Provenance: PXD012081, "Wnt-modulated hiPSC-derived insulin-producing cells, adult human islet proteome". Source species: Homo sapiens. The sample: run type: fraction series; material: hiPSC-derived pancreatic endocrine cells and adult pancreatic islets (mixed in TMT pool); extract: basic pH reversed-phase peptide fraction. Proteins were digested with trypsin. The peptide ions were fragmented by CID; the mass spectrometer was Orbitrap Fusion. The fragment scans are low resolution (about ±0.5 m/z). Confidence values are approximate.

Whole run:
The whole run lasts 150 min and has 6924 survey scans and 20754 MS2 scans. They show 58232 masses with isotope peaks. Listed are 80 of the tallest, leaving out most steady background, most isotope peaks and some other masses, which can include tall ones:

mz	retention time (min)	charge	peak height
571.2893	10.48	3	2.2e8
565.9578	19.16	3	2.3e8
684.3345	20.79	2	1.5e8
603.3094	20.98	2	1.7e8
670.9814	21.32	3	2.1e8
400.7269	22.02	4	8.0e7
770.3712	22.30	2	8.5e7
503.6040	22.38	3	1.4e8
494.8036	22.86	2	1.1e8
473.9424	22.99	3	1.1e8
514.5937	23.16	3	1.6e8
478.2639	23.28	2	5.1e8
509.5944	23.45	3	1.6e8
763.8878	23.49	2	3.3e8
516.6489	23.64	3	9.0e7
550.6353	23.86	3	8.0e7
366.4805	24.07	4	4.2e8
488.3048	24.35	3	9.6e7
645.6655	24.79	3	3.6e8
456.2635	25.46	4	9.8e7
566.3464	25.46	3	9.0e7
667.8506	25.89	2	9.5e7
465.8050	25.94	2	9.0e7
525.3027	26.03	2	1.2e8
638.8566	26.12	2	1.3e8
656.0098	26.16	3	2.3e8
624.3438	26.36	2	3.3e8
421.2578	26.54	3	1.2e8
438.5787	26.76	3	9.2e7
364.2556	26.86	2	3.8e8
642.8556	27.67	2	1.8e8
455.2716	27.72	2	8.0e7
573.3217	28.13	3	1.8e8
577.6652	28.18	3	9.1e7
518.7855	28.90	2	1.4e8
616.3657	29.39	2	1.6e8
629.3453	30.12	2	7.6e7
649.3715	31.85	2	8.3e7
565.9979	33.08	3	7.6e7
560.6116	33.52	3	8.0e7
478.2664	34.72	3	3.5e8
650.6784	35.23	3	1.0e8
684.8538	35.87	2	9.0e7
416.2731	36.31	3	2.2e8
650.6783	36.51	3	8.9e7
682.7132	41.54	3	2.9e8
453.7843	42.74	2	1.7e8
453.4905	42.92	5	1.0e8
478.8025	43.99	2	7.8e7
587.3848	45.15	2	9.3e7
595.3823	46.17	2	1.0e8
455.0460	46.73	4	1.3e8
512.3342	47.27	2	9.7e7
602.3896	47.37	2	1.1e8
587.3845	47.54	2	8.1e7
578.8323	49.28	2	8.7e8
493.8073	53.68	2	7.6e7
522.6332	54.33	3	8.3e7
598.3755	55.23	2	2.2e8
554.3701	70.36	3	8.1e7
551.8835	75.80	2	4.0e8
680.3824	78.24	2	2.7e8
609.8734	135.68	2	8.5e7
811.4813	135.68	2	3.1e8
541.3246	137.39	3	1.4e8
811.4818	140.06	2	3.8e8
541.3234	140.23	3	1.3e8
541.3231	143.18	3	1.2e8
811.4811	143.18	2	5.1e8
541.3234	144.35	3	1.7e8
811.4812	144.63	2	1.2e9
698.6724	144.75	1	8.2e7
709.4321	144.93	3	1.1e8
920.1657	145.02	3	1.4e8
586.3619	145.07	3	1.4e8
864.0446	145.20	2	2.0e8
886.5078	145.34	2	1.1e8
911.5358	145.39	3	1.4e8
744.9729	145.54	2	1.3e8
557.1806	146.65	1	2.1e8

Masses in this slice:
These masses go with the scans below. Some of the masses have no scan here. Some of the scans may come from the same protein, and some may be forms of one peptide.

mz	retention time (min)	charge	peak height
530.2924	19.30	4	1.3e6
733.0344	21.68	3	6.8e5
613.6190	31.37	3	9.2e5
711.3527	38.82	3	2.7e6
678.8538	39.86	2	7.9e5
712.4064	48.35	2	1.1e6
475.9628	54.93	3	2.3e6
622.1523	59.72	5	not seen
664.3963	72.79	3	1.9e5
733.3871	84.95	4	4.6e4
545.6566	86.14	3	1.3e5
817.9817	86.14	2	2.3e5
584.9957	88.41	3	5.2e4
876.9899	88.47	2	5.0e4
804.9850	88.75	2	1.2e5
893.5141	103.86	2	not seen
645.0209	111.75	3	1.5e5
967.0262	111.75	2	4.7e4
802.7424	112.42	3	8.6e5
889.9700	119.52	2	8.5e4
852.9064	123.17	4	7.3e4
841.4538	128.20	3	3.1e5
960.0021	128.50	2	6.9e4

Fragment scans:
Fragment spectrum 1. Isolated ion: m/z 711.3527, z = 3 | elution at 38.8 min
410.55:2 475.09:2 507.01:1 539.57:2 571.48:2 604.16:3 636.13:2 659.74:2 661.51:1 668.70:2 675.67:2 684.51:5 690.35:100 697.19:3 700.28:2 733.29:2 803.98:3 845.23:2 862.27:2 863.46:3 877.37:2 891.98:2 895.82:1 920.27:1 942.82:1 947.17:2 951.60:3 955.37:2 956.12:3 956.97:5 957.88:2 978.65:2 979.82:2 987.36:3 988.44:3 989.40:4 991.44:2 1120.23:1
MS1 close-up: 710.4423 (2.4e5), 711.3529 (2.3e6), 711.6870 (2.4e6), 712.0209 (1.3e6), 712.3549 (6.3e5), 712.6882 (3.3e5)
Peptide call: [TMT6plex]-LTC[Carbamidomethyl]EEEEEK[TMT6plex]M[Oxidation]FGR
Match confidence: strong
Marked peaks:
604.16 → b3
803.98 → b9(2+)
862.27 → b5
733.29 → b4
991.44 → b6

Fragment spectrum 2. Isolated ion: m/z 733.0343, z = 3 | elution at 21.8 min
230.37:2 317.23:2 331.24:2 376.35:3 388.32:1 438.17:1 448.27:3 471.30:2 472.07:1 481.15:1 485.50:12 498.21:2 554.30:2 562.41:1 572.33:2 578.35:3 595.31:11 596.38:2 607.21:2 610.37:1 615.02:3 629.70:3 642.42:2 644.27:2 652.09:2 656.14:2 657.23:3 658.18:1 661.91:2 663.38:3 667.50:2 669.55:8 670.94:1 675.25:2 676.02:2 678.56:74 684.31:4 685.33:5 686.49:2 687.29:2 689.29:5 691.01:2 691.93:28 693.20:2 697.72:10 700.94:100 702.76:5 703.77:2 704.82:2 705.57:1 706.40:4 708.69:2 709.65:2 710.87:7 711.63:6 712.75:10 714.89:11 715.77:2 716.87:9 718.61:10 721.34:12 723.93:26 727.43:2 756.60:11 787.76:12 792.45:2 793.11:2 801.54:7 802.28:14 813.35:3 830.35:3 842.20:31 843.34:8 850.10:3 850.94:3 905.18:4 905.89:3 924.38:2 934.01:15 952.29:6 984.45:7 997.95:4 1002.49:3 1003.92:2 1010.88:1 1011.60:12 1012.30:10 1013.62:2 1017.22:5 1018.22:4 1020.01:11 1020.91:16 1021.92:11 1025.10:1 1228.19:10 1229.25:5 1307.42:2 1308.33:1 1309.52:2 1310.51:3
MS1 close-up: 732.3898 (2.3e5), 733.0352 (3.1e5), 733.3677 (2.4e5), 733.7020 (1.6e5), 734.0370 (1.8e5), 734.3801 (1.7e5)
Peptide call: [TMT6plex]-TGPSLAGRPSSDSC[Carbamidomethyl]PPPER
Match confidence: very strong
Marked peaks:
678.56 → b12(2+)
842.20 → y7
934.01 → y18(2+)
802.28 → b14(2+)
721.34 → y13(2+)
485.50 → b8(2+) or b3
595.31 → y5
756.60 → b6 or y14(2+)
1012.30 → b18(2+)
843.34 → y7 iso1
685.33 → b5
578.35 → y5-17
615.02 → y11(2+)
686.49 → b5 iso1
572.33 → b4
596.38 → y5 iso1

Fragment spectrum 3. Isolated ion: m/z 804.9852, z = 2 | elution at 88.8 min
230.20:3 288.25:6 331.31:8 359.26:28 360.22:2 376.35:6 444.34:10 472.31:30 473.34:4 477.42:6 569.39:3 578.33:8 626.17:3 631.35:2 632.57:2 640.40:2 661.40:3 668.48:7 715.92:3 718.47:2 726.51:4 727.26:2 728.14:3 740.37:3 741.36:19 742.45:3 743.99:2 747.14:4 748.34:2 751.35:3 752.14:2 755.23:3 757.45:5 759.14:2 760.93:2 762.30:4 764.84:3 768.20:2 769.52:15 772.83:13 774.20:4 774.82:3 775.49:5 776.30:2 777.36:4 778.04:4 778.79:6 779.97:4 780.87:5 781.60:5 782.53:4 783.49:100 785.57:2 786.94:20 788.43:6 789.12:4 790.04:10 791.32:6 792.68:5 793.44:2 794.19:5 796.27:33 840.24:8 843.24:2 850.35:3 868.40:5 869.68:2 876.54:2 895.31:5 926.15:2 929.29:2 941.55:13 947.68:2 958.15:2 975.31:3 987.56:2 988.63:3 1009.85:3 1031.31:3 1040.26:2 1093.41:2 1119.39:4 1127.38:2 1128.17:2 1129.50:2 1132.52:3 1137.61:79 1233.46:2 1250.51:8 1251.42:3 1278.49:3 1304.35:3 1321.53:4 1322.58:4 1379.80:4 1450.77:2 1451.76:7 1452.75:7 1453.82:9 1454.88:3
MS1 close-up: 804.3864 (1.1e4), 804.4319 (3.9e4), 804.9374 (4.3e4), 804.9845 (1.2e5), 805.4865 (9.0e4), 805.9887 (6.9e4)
Peptide call: [TMT6plex]-EIPVTVYTTK[TMT6plex]
Match confidence: very strong
Marked peaks:
1137.61 → y8
796.27 → precursor-18(2+)
472.31 → b2
359.26 → b1
741.36 → y4
769.52 → b5
941.55 → y6
444.34 → a2
840.24 → y5
331.31 → a1
1250.51 → y9
578.33 → y3
668.48 → b4
376.35 → y1
477.42 → y2
868.40 → b6
473.34 → b2 iso1
742.45 → y4 iso1
1132.52 → b8
1251.42 → y9 iso1
569.39 → b3
640.40 → a4
360.22 → b1 iso1

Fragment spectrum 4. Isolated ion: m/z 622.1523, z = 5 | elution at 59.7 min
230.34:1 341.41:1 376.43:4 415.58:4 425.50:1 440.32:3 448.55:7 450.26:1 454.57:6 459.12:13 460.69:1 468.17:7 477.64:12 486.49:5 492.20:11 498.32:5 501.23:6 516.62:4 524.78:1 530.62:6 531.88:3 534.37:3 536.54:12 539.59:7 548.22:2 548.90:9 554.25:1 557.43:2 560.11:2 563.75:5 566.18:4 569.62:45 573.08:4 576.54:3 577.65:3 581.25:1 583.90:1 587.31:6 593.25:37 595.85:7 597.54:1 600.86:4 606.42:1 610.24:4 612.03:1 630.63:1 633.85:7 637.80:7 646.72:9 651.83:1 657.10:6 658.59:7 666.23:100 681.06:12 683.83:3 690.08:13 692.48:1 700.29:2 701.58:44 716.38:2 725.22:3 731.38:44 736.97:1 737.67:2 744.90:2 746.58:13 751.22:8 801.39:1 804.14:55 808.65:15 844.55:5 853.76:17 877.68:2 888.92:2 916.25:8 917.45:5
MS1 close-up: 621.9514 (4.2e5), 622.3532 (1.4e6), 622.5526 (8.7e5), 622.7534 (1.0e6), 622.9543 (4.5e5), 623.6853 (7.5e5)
Peptide call: [TMT6plex]-ESK[TMT6plex]EEETSIDVAGK[TMT6plex]PNEVTK[TMT6plex]
Match confidence: very strong
Marked peaks:
666.23 → y8(2+)
804.14 → b10(2+)
731.38 → b14(3+)
701.58 → y9(2+)
853.76 → b11(2+)
808.65 → y11(2+)
690.08 → b8(2+)
459.12 → y6(2+) or y2-18
746.58 → b9(2+)
681.06 → b8-18(2+)
646.72 → b7(2+)
888.92 → b12(2+)

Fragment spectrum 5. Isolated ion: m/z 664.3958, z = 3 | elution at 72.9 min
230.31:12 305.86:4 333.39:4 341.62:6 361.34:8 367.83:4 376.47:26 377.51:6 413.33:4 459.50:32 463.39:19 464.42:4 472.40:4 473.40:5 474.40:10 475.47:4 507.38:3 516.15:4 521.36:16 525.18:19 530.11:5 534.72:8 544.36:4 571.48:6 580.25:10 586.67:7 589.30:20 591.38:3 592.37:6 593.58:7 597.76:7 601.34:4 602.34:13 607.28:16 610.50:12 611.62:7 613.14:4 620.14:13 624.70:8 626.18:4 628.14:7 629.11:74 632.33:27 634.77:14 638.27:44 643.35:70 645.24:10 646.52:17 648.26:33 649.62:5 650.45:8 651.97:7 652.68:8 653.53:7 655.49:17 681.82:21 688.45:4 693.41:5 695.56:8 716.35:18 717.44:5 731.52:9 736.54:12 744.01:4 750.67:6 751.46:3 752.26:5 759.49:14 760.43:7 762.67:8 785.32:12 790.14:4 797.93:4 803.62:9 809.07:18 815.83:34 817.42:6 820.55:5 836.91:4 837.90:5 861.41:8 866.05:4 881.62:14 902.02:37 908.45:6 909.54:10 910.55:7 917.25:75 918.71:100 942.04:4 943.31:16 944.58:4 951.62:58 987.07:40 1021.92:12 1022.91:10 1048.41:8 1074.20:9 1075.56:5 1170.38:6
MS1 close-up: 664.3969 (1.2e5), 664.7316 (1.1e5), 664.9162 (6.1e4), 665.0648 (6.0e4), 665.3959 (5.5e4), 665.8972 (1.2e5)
Peptide call: [TMT6plex]-MLQNVQMPSK[TMT6plex]K[TMT6plex]
Match confidence: very strong
Marked peaks:
917.25 → y4
638.27 → y7(2+)
815.83 → y10(2+)
459.50 → y4(2+)
376.47 → y1
589.30 → y6(2+)
463.39 → b6-18(2+)
525.18 → y5(2+)
716.35 → b4
943.31 → b6
759.49 → y9(2+)
602.34 → b3
474.40 → b2
695.56 → y8(2+)
361.34 → b1
377.51 → y1 iso1
717.44 → b4 iso1
820.55 → y3
475.47 → b2 iso1

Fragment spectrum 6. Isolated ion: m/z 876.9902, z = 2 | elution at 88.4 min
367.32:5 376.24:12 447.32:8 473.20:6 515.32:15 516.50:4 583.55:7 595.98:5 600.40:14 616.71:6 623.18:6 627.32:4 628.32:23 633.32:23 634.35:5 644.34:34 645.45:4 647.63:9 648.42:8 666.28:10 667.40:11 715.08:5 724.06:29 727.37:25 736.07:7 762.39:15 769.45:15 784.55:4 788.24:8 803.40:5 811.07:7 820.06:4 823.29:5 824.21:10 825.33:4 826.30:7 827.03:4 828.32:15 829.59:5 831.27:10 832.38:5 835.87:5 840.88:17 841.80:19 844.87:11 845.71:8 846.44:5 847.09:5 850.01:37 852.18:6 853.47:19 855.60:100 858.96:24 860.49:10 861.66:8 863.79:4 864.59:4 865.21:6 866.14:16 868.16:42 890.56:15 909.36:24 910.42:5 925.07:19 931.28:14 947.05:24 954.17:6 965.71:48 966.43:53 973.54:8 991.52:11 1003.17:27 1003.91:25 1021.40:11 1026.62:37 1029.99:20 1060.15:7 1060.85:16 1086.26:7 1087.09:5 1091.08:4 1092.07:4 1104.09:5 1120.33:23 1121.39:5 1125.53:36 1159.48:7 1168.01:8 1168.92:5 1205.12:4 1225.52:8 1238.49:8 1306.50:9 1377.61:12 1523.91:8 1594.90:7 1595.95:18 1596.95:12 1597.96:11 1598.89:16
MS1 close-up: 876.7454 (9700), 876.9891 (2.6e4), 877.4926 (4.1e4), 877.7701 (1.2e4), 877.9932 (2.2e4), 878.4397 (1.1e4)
Peptide call: [TMT6plex]-GNNIVTYEWAK[TMT6plex]
Match confidence: very strong
Marked peaks:
868.16 → precursor-18(2+)
1026.62 → y6
1125.53 → y7
727.37 → b5
633.32 → y3
628.32 → b4
762.39 → y4
515.32 → b3
828.32 → b6
600.40 → a4
1377.61 → b10
376.24 → y1
991.52 → b7
1306.50 → b9
447.32 → y2
1238.49 → y8
973.54 → b7-18
634.35 → y3 iso1
516.50 → b3 iso1

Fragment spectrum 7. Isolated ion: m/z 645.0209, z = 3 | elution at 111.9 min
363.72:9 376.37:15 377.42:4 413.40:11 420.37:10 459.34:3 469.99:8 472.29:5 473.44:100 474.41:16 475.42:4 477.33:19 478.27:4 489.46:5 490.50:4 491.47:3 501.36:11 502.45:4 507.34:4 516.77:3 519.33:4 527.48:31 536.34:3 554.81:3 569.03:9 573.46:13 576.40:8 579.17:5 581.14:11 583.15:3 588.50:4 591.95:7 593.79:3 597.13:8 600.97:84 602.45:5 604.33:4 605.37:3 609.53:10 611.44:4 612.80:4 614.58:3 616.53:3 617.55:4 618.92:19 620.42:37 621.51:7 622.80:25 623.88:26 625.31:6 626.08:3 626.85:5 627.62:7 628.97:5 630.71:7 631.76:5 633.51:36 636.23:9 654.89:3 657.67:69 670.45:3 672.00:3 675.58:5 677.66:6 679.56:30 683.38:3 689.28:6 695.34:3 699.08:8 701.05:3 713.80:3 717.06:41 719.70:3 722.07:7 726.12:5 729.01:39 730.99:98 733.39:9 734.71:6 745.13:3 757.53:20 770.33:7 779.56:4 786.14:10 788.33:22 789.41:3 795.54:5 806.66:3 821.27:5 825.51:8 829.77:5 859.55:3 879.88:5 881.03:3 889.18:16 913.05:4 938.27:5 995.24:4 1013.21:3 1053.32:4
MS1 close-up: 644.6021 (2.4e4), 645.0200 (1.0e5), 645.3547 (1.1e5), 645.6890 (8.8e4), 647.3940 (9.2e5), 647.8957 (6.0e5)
Peptide call: [TMT6plex]-ETHEVLDM[Oxidation]LFPK[TMT6plex]
Match confidence: very strong
Marked peaks:
473.44 → y2
730.99 → b10(2+)
600.97 → b8(2+)
657.67 → b9(2+)
620.42 → y3
527.48 → b7(2+)
788.33 → y11(2+)
474.41 → y2 iso1
376.37 → y1
413.40 → b5(2+)
363.72 → b4(2+)
733.39 → y4
825.51 → b5
621.51 → y3 iso1
377.42 → y1 iso1

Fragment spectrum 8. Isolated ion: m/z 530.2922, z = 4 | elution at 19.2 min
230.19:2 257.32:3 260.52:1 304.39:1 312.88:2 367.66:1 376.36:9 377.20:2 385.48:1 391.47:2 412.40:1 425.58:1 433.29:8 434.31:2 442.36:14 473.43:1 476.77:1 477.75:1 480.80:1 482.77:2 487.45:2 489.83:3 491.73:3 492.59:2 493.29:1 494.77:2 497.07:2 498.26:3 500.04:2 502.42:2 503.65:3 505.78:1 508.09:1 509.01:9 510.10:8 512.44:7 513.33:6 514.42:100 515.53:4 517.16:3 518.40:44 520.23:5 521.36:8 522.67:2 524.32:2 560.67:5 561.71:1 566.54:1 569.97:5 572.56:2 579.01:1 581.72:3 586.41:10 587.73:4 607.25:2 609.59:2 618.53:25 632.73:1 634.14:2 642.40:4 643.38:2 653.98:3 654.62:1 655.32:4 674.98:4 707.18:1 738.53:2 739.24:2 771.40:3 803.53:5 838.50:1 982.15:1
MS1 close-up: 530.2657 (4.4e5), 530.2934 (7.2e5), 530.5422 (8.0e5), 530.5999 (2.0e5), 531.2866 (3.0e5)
Peptide call: [TMT6plex]-EQM[Oxidation]EK[TMT6plex]DIQEHK[TMT6plex]
Match confidence: very strong
Marked peaks:
618.53 → b6(2+)
442.36 → y5(2+)
376.36 → y1
433.29 → y5-18(2+)
803.53 → b9(2+)
674.98 → b7(2+)
642.40 → y3
257.32 → y2(2+)
487.45 → b2
377.20 → y1 iso1
643.38 → y3 iso1

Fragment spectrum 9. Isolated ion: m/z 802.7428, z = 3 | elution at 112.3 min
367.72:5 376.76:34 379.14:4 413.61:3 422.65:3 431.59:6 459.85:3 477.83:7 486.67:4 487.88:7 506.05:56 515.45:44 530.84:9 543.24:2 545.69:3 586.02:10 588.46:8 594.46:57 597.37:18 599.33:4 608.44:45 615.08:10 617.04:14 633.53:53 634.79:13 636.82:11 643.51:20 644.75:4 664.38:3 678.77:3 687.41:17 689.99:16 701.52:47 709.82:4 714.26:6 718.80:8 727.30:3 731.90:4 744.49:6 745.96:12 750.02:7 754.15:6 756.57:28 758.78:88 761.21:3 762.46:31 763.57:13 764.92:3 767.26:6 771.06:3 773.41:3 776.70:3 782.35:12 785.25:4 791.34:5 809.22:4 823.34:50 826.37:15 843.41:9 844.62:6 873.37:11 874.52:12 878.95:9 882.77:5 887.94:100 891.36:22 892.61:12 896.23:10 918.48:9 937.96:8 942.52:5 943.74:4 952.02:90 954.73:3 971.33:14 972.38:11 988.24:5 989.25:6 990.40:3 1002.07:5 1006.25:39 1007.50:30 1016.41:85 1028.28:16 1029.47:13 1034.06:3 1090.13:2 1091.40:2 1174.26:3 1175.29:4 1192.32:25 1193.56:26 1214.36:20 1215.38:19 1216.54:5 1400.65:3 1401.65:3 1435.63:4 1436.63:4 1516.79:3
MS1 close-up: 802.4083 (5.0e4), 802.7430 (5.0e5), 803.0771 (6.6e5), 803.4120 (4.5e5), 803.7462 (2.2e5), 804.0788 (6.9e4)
Peptide call: [TMT6plex]-HYLLSQGWWDEEQEK[TMT6plex]
Match confidence: very strong
Marked peaks:
758.78 → b10(2+)
1016.41 → b14(2+)
506.05 → b7-18(2+)
633.53 → y3
823.34 → b11(2+)
1006.25 → y6
762.46 → y4
756.57 → b4
891.36 → y5
643.51 → b3
689.99 → y8(2+)
826.37 → y11(2+)
763.57 → y4 iso1
874.52 → y5-17
782.35 → y10(2+)
873.37 → y5-18 or y12-18(2+)
843.41 → b5
718.80 → y9(2+)
744.49 → y4-18
1435.63 → y9
1436.63 → y9 iso1
1401.65 → b9 iso1
1400.65 → b9

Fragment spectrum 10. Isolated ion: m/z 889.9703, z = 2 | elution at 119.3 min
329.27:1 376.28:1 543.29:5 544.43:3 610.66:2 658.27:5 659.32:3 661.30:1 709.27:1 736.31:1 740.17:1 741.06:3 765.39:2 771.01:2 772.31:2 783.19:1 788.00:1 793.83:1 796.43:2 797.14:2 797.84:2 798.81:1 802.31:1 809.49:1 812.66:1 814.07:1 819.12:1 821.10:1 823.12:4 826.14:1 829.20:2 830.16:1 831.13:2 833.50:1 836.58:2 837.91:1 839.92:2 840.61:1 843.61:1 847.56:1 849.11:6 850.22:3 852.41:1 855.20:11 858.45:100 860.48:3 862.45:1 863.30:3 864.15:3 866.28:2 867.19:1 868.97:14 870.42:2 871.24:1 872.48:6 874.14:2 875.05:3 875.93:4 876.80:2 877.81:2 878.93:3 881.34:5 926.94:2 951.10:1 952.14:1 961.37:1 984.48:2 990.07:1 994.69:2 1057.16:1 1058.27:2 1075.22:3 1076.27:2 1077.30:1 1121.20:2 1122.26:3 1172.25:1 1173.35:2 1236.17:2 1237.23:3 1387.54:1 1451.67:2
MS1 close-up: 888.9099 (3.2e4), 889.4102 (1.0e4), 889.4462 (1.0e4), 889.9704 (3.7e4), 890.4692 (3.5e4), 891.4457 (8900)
Peptide call: [TMT6plex]-VVDDLNPM[Oxidation]LNFTR
Match confidence: strong
Marked peaks:
658.27 → b4
543.29 → b3

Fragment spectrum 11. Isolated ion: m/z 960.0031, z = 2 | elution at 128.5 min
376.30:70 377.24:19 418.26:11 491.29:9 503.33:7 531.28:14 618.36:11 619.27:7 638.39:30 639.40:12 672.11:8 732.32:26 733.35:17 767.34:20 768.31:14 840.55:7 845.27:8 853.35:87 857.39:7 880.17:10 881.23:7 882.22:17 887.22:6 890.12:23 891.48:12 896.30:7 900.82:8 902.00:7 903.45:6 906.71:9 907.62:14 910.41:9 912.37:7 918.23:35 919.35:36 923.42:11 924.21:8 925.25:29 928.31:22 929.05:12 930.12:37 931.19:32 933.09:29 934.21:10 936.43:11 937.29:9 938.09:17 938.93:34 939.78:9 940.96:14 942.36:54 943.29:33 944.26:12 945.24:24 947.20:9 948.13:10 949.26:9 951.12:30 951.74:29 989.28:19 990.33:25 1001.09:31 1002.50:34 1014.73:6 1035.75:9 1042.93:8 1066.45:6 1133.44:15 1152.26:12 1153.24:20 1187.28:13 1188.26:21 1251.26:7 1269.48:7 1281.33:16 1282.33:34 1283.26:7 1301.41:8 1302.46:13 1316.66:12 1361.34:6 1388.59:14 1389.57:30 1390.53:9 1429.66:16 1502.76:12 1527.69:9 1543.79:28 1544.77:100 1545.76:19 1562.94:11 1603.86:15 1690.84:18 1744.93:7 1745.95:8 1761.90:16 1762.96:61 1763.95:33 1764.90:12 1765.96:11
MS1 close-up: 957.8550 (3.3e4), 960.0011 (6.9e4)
Peptide call: [TMT6plex]-STLSNWAYEFDK[TMT6plex]
Match confidence: very strong
Marked peaks:
376.30 → y1
930.12 → y5
918.23 → b6
1001.09 → y6
638.39 → y3
951.12 → precursor-18(2+)
1543.79 → b11
732.32 → b5
767.34 → y4
989.28 → b7
377.24 → y1 iso1
531.28 → b3
1388.59 → y9
1187.28 → y7
639.40 → y3 iso1
418.26 → b2
618.36 → b4
491.29 → y2
1301.41 → y8
912.37 → y5-18
503.33 → a3

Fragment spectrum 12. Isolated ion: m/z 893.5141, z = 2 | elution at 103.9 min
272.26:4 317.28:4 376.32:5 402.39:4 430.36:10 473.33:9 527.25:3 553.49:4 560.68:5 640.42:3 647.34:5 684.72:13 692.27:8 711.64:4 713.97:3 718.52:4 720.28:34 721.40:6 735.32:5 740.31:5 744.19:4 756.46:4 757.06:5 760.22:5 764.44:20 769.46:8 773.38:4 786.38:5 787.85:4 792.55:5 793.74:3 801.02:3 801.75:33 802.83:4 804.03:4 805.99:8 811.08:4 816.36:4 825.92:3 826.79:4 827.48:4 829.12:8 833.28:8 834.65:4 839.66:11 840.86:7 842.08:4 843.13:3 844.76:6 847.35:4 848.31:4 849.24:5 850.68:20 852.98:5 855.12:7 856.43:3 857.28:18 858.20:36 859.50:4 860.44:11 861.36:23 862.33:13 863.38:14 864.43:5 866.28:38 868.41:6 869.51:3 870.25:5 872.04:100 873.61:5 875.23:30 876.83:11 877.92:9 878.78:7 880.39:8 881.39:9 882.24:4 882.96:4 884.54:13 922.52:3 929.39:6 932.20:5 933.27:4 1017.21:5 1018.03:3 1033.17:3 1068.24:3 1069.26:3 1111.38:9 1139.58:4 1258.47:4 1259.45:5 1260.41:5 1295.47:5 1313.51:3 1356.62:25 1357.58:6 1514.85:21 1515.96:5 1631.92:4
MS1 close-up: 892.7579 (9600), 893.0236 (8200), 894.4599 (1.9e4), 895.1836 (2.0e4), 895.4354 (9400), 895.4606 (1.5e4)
Peptide call: [TMT6plex]-SIPLEC[Carbamidomethyl]PLSSPK[TMT6plex]
Match confidence: strong
Marked peaks:
1356.62 → y10
857.28 → y6
884.54 → precursor-18(2+)
430.36 → b2
473.33 → y2
769.46 → b5
1357.58 → y10 iso1
929.39 → b6
376.32 → y1
647.34 → y4
402.39 → a2
317.28 → b1
1139.58 → b8
1313.51 → b10
640.42 → b4
527.25 → b3

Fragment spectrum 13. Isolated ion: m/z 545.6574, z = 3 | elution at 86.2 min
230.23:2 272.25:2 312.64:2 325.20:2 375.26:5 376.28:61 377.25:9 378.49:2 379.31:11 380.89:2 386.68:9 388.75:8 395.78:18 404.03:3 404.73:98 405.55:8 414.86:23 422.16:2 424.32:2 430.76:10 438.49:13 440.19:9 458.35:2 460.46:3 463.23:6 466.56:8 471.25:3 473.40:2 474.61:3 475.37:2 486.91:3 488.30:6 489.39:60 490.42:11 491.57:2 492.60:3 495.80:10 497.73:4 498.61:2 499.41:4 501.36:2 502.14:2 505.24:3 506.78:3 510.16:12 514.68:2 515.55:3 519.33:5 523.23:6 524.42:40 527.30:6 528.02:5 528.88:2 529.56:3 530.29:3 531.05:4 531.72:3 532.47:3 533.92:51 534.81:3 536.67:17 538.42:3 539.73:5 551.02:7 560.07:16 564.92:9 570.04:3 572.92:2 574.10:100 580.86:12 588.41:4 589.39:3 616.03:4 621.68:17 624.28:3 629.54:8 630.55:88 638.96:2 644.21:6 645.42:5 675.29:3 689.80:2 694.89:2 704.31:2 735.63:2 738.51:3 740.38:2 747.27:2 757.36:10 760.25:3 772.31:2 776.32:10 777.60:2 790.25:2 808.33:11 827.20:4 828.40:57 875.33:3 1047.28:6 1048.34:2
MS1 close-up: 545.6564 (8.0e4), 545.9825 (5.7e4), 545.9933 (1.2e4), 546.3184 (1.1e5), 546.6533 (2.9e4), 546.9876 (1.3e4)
Peptide call: [TMT6plex]-QSALM[Oxidation]VN[Deamidated]GVLK[TMT6plex]
Match confidence: very strong
Marked peaks:
574.10 → b9(2+)
630.55 → b10(2+)
376.28 → y1
489.39 → y2
524.42 → b8(2+)
438.49 → b6(2+)
490.42 → y2 iso1
495.80 → b7(2+)
430.76 → y6(2+)
776.32 → b5
564.92 → b9-18(2+)
377.25 → y1 iso1
388.75 → b5(2+)
629.54 → b4
488.30 → a3
588.41 → y3

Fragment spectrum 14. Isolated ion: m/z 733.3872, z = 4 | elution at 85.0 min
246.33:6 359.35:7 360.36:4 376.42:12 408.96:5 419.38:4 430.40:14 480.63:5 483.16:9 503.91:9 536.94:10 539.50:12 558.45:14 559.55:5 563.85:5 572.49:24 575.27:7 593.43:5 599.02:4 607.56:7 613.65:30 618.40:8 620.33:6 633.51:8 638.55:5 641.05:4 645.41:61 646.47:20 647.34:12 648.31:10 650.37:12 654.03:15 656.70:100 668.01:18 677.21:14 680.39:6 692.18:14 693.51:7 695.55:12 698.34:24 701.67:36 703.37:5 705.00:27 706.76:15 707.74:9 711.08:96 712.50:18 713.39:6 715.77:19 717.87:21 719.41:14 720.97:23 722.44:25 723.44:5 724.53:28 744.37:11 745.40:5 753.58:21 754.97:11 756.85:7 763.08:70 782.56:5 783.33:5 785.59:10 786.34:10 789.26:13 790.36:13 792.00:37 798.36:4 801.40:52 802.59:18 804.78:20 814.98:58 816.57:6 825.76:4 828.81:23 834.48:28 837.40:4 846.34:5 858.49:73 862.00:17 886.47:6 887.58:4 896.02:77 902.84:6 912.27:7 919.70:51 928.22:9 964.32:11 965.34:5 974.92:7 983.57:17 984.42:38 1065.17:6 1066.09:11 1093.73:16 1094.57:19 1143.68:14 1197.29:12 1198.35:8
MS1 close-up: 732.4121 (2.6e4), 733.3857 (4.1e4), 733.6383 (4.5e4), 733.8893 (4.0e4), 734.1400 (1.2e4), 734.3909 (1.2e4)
Peptide call: [TMT6plex]-HIIEN[Deamidated]AK[TMT6plex]QDVDDEYGVSQALAR
Match confidence: strong
Marked peaks:
656.70 → b13(3+)
711.08 → b14(3+)
896.02 → b20(3+)
858.49 → b19(3+)
763.08 → b16(3+)
645.41 → y6
801.40 → y8
919.70 → b12(2+) or b21(3+)
984.42 → b13(2+)
792.00 → b17(3+)
722.44 → b4
804.78 → b10(2+)
646.47 → y6 iso1
802.59 → y8 iso1
862.00 → b11(2+)
1093.73 → y10
430.40 → y4
558.45 → y5
1143.68 → b16(2+)
754.97 → b9(2+)
744.37 → y7
633.51 → b7(2+)
359.35 → y3
246.33 → y2
745.40 → y7 iso1
723.44 → b4 iso1
559.55 → y5 iso1
593.43 → b3
419.38 → b5(2+)
837.40 → b5

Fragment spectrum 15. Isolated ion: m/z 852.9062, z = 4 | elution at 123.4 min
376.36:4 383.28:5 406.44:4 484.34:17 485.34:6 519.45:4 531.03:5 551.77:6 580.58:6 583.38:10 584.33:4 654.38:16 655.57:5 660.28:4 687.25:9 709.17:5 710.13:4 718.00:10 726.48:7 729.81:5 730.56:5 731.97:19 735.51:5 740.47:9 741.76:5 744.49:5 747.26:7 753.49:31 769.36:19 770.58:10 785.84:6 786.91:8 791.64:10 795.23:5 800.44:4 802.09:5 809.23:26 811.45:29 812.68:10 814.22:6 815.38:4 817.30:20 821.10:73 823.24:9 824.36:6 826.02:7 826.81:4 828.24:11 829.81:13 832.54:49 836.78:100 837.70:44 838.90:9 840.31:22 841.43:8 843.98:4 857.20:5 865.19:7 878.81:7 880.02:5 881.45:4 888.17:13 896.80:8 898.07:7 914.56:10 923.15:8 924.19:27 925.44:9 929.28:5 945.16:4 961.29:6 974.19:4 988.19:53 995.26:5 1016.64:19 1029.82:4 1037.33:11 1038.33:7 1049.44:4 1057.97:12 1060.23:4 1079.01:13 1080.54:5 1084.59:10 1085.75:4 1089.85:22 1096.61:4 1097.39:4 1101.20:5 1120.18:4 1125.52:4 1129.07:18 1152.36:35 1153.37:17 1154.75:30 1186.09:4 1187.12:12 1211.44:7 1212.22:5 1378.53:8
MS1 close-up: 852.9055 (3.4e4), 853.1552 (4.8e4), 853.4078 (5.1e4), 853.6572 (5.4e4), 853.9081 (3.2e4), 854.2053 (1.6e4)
Peptide call: [TMT6plex]-FLSYALIDPTHEGTAEGM[Oxidation]ENM[Oxidation]ADAVTHAR
Match confidence: very strong
Marked peaks:
988.19 → b16(2+)
1152.36 → b8
1154.75 → b19(2+)
811.45 → b5
1089.85 → b18(2+)
840.31 → y8
769.36 → y7
1016.64 → b17(2+)
1129.07 → y21(2+)
1153.37 → b8 iso1
484.34 → y4
654.38 → y6
888.17 → b14(2+)
1079.01 → b28(3+)
791.64 → y22(3+)
583.38 → y5
914.56 → b15-18(2+)
718.00 → y13(2+)
740.47 → b4
687.25 → y19(3+)
841.43 → y8 iso1
896.80 → y17(2+)
485.34 → y4 iso1
655.57 → y6 iso1
383.28 → y3
1080.54 → y20(2+)
584.33 → y5 iso1

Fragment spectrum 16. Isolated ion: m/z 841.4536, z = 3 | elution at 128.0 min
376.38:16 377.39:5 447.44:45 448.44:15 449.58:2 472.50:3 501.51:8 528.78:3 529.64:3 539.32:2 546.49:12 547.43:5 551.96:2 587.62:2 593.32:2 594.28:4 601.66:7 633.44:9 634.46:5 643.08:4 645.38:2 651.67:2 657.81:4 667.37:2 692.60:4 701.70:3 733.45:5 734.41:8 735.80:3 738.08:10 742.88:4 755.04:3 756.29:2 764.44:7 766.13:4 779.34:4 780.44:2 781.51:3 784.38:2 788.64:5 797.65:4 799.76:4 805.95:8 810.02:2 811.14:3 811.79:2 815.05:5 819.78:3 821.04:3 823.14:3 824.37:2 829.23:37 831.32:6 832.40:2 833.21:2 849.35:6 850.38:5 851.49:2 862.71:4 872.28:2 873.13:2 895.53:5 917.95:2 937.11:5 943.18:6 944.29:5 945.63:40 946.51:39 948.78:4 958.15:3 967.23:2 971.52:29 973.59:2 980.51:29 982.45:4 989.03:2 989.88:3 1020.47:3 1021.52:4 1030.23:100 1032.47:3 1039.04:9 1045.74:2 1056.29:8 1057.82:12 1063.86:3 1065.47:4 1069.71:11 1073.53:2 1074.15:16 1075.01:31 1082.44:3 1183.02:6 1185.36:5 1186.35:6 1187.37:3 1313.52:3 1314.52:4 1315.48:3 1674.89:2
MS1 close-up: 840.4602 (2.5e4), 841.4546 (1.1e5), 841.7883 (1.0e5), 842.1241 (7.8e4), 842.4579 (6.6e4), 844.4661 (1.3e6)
Peptide call: [TMT6plex]-ELETQLLEQC[Carbamidomethyl]TVDTSVAK[TMT6plex]
Match confidence: very strong
Marked peaks:
447.44 → y2
945.63 → b14(2+)
376.38 → y1
448.44 → y2 iso1
546.49 → y3
633.44 → y4
547.43 → y3 iso1
377.39 → y1 iso1
634.46 → y4 iso1

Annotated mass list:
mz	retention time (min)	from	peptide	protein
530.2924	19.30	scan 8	[TMT6plex]-EQM[Oxidation]EK[TMT6plex]DIQEHK[TMT6plex]	DLG1 (or a close relative)
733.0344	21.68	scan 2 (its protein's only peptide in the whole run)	[TMT6plex]-TGPSLAGRPSSDSC[Carbamidomethyl]PPPER	RASSF7 (rests on one peptide)
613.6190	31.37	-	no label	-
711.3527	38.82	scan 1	[TMT6plex]-LTC[Carbamidomethyl]EEEEEK[TMT6plex]M[Oxidation]FGR	SMARCA4
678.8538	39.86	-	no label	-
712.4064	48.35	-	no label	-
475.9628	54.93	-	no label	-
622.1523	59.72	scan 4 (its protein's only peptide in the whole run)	[TMT6plex]-ESK[TMT6plex]EEETSIDVAGK[TMT6plex]PNEVTK[TMT6plex]	SLC16A1 (rests on one peptide)
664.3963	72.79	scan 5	[TMT6plex]-MLQNVQMPSK[TMT6plex]K[TMT6plex]	DPP4
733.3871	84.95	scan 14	[TMT6plex]-HIIEN[Deamidated]AK[TMT6plex]QDVDDEYGVSQALAR	SMARCA4
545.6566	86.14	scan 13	[TMT6plex]-QSALM[Oxidation]VN[Deamidated]GVLK[TMT6plex]	SMARCA4
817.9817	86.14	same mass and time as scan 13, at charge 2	[TMT6plex]-QSALM[Oxidation]VN[Deamidated]GVLK[TMT6plex]	SMARCA4
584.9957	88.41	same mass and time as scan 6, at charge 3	[TMT6plex]-GNNIVTYEWAK[TMT6plex]	RAD54L2
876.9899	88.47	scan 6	[TMT6plex]-GNNIVTYEWAK[TMT6plex]	RAD54L2
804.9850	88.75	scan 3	[TMT6plex]-EIPVTVYTTK[TMT6plex]	POSTN
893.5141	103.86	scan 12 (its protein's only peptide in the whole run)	[TMT6plex]-SIPLEC[Carbamidomethyl]PLSSPK[TMT6plex]	AKAP1 (rests on one peptide)
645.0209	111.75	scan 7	[TMT6plex]-ETHEVLDM[Oxidation]LFPK[TMT6plex]	RUSF1
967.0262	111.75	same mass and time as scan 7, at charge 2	[TMT6plex]-ETHEVLDM[Oxidation]LFPK[TMT6plex]	RUSF1
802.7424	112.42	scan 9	[TMT6plex]-HYLLSQGWWDEEQEK[TMT6plex]	BCKDHA
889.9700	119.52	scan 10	[TMT6plex]-VVDDLNPM[Oxidation]LNFTR	RAD54L2
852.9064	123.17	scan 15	[TMT6plex]-FLSYALIDPTHEGTAEGM[Oxidation]ENM[Oxidation]ADAVTHAR	GBF1
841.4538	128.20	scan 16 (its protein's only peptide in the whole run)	[TMT6plex]-ELETQLLEQC[Carbamidomethyl]TVDTSVAK[TMT6plex]	ACTR10 (rests on one peptide)
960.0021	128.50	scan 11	[TMT6plex]-STLSNWAYEFDK[TMT6plex]	SMARCA4

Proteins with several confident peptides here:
- Scans 1, 11, 13 and 14: 4 peptides of SWI/SNF-related matrix-associated actin-dependent regulator of chromatin subfamily A member 4 (SMARCA4, P51532). These scans cover residues 705-726, 745-755, 813-824 and 1357-1369 of its 1647 residues.
- Scans 6 and 10: 2 peptides of Helicase ARIP4 (RAD54L2, Q9Y4B4). These scans cover residues 696-706 and 888-900 of its 1467 residues.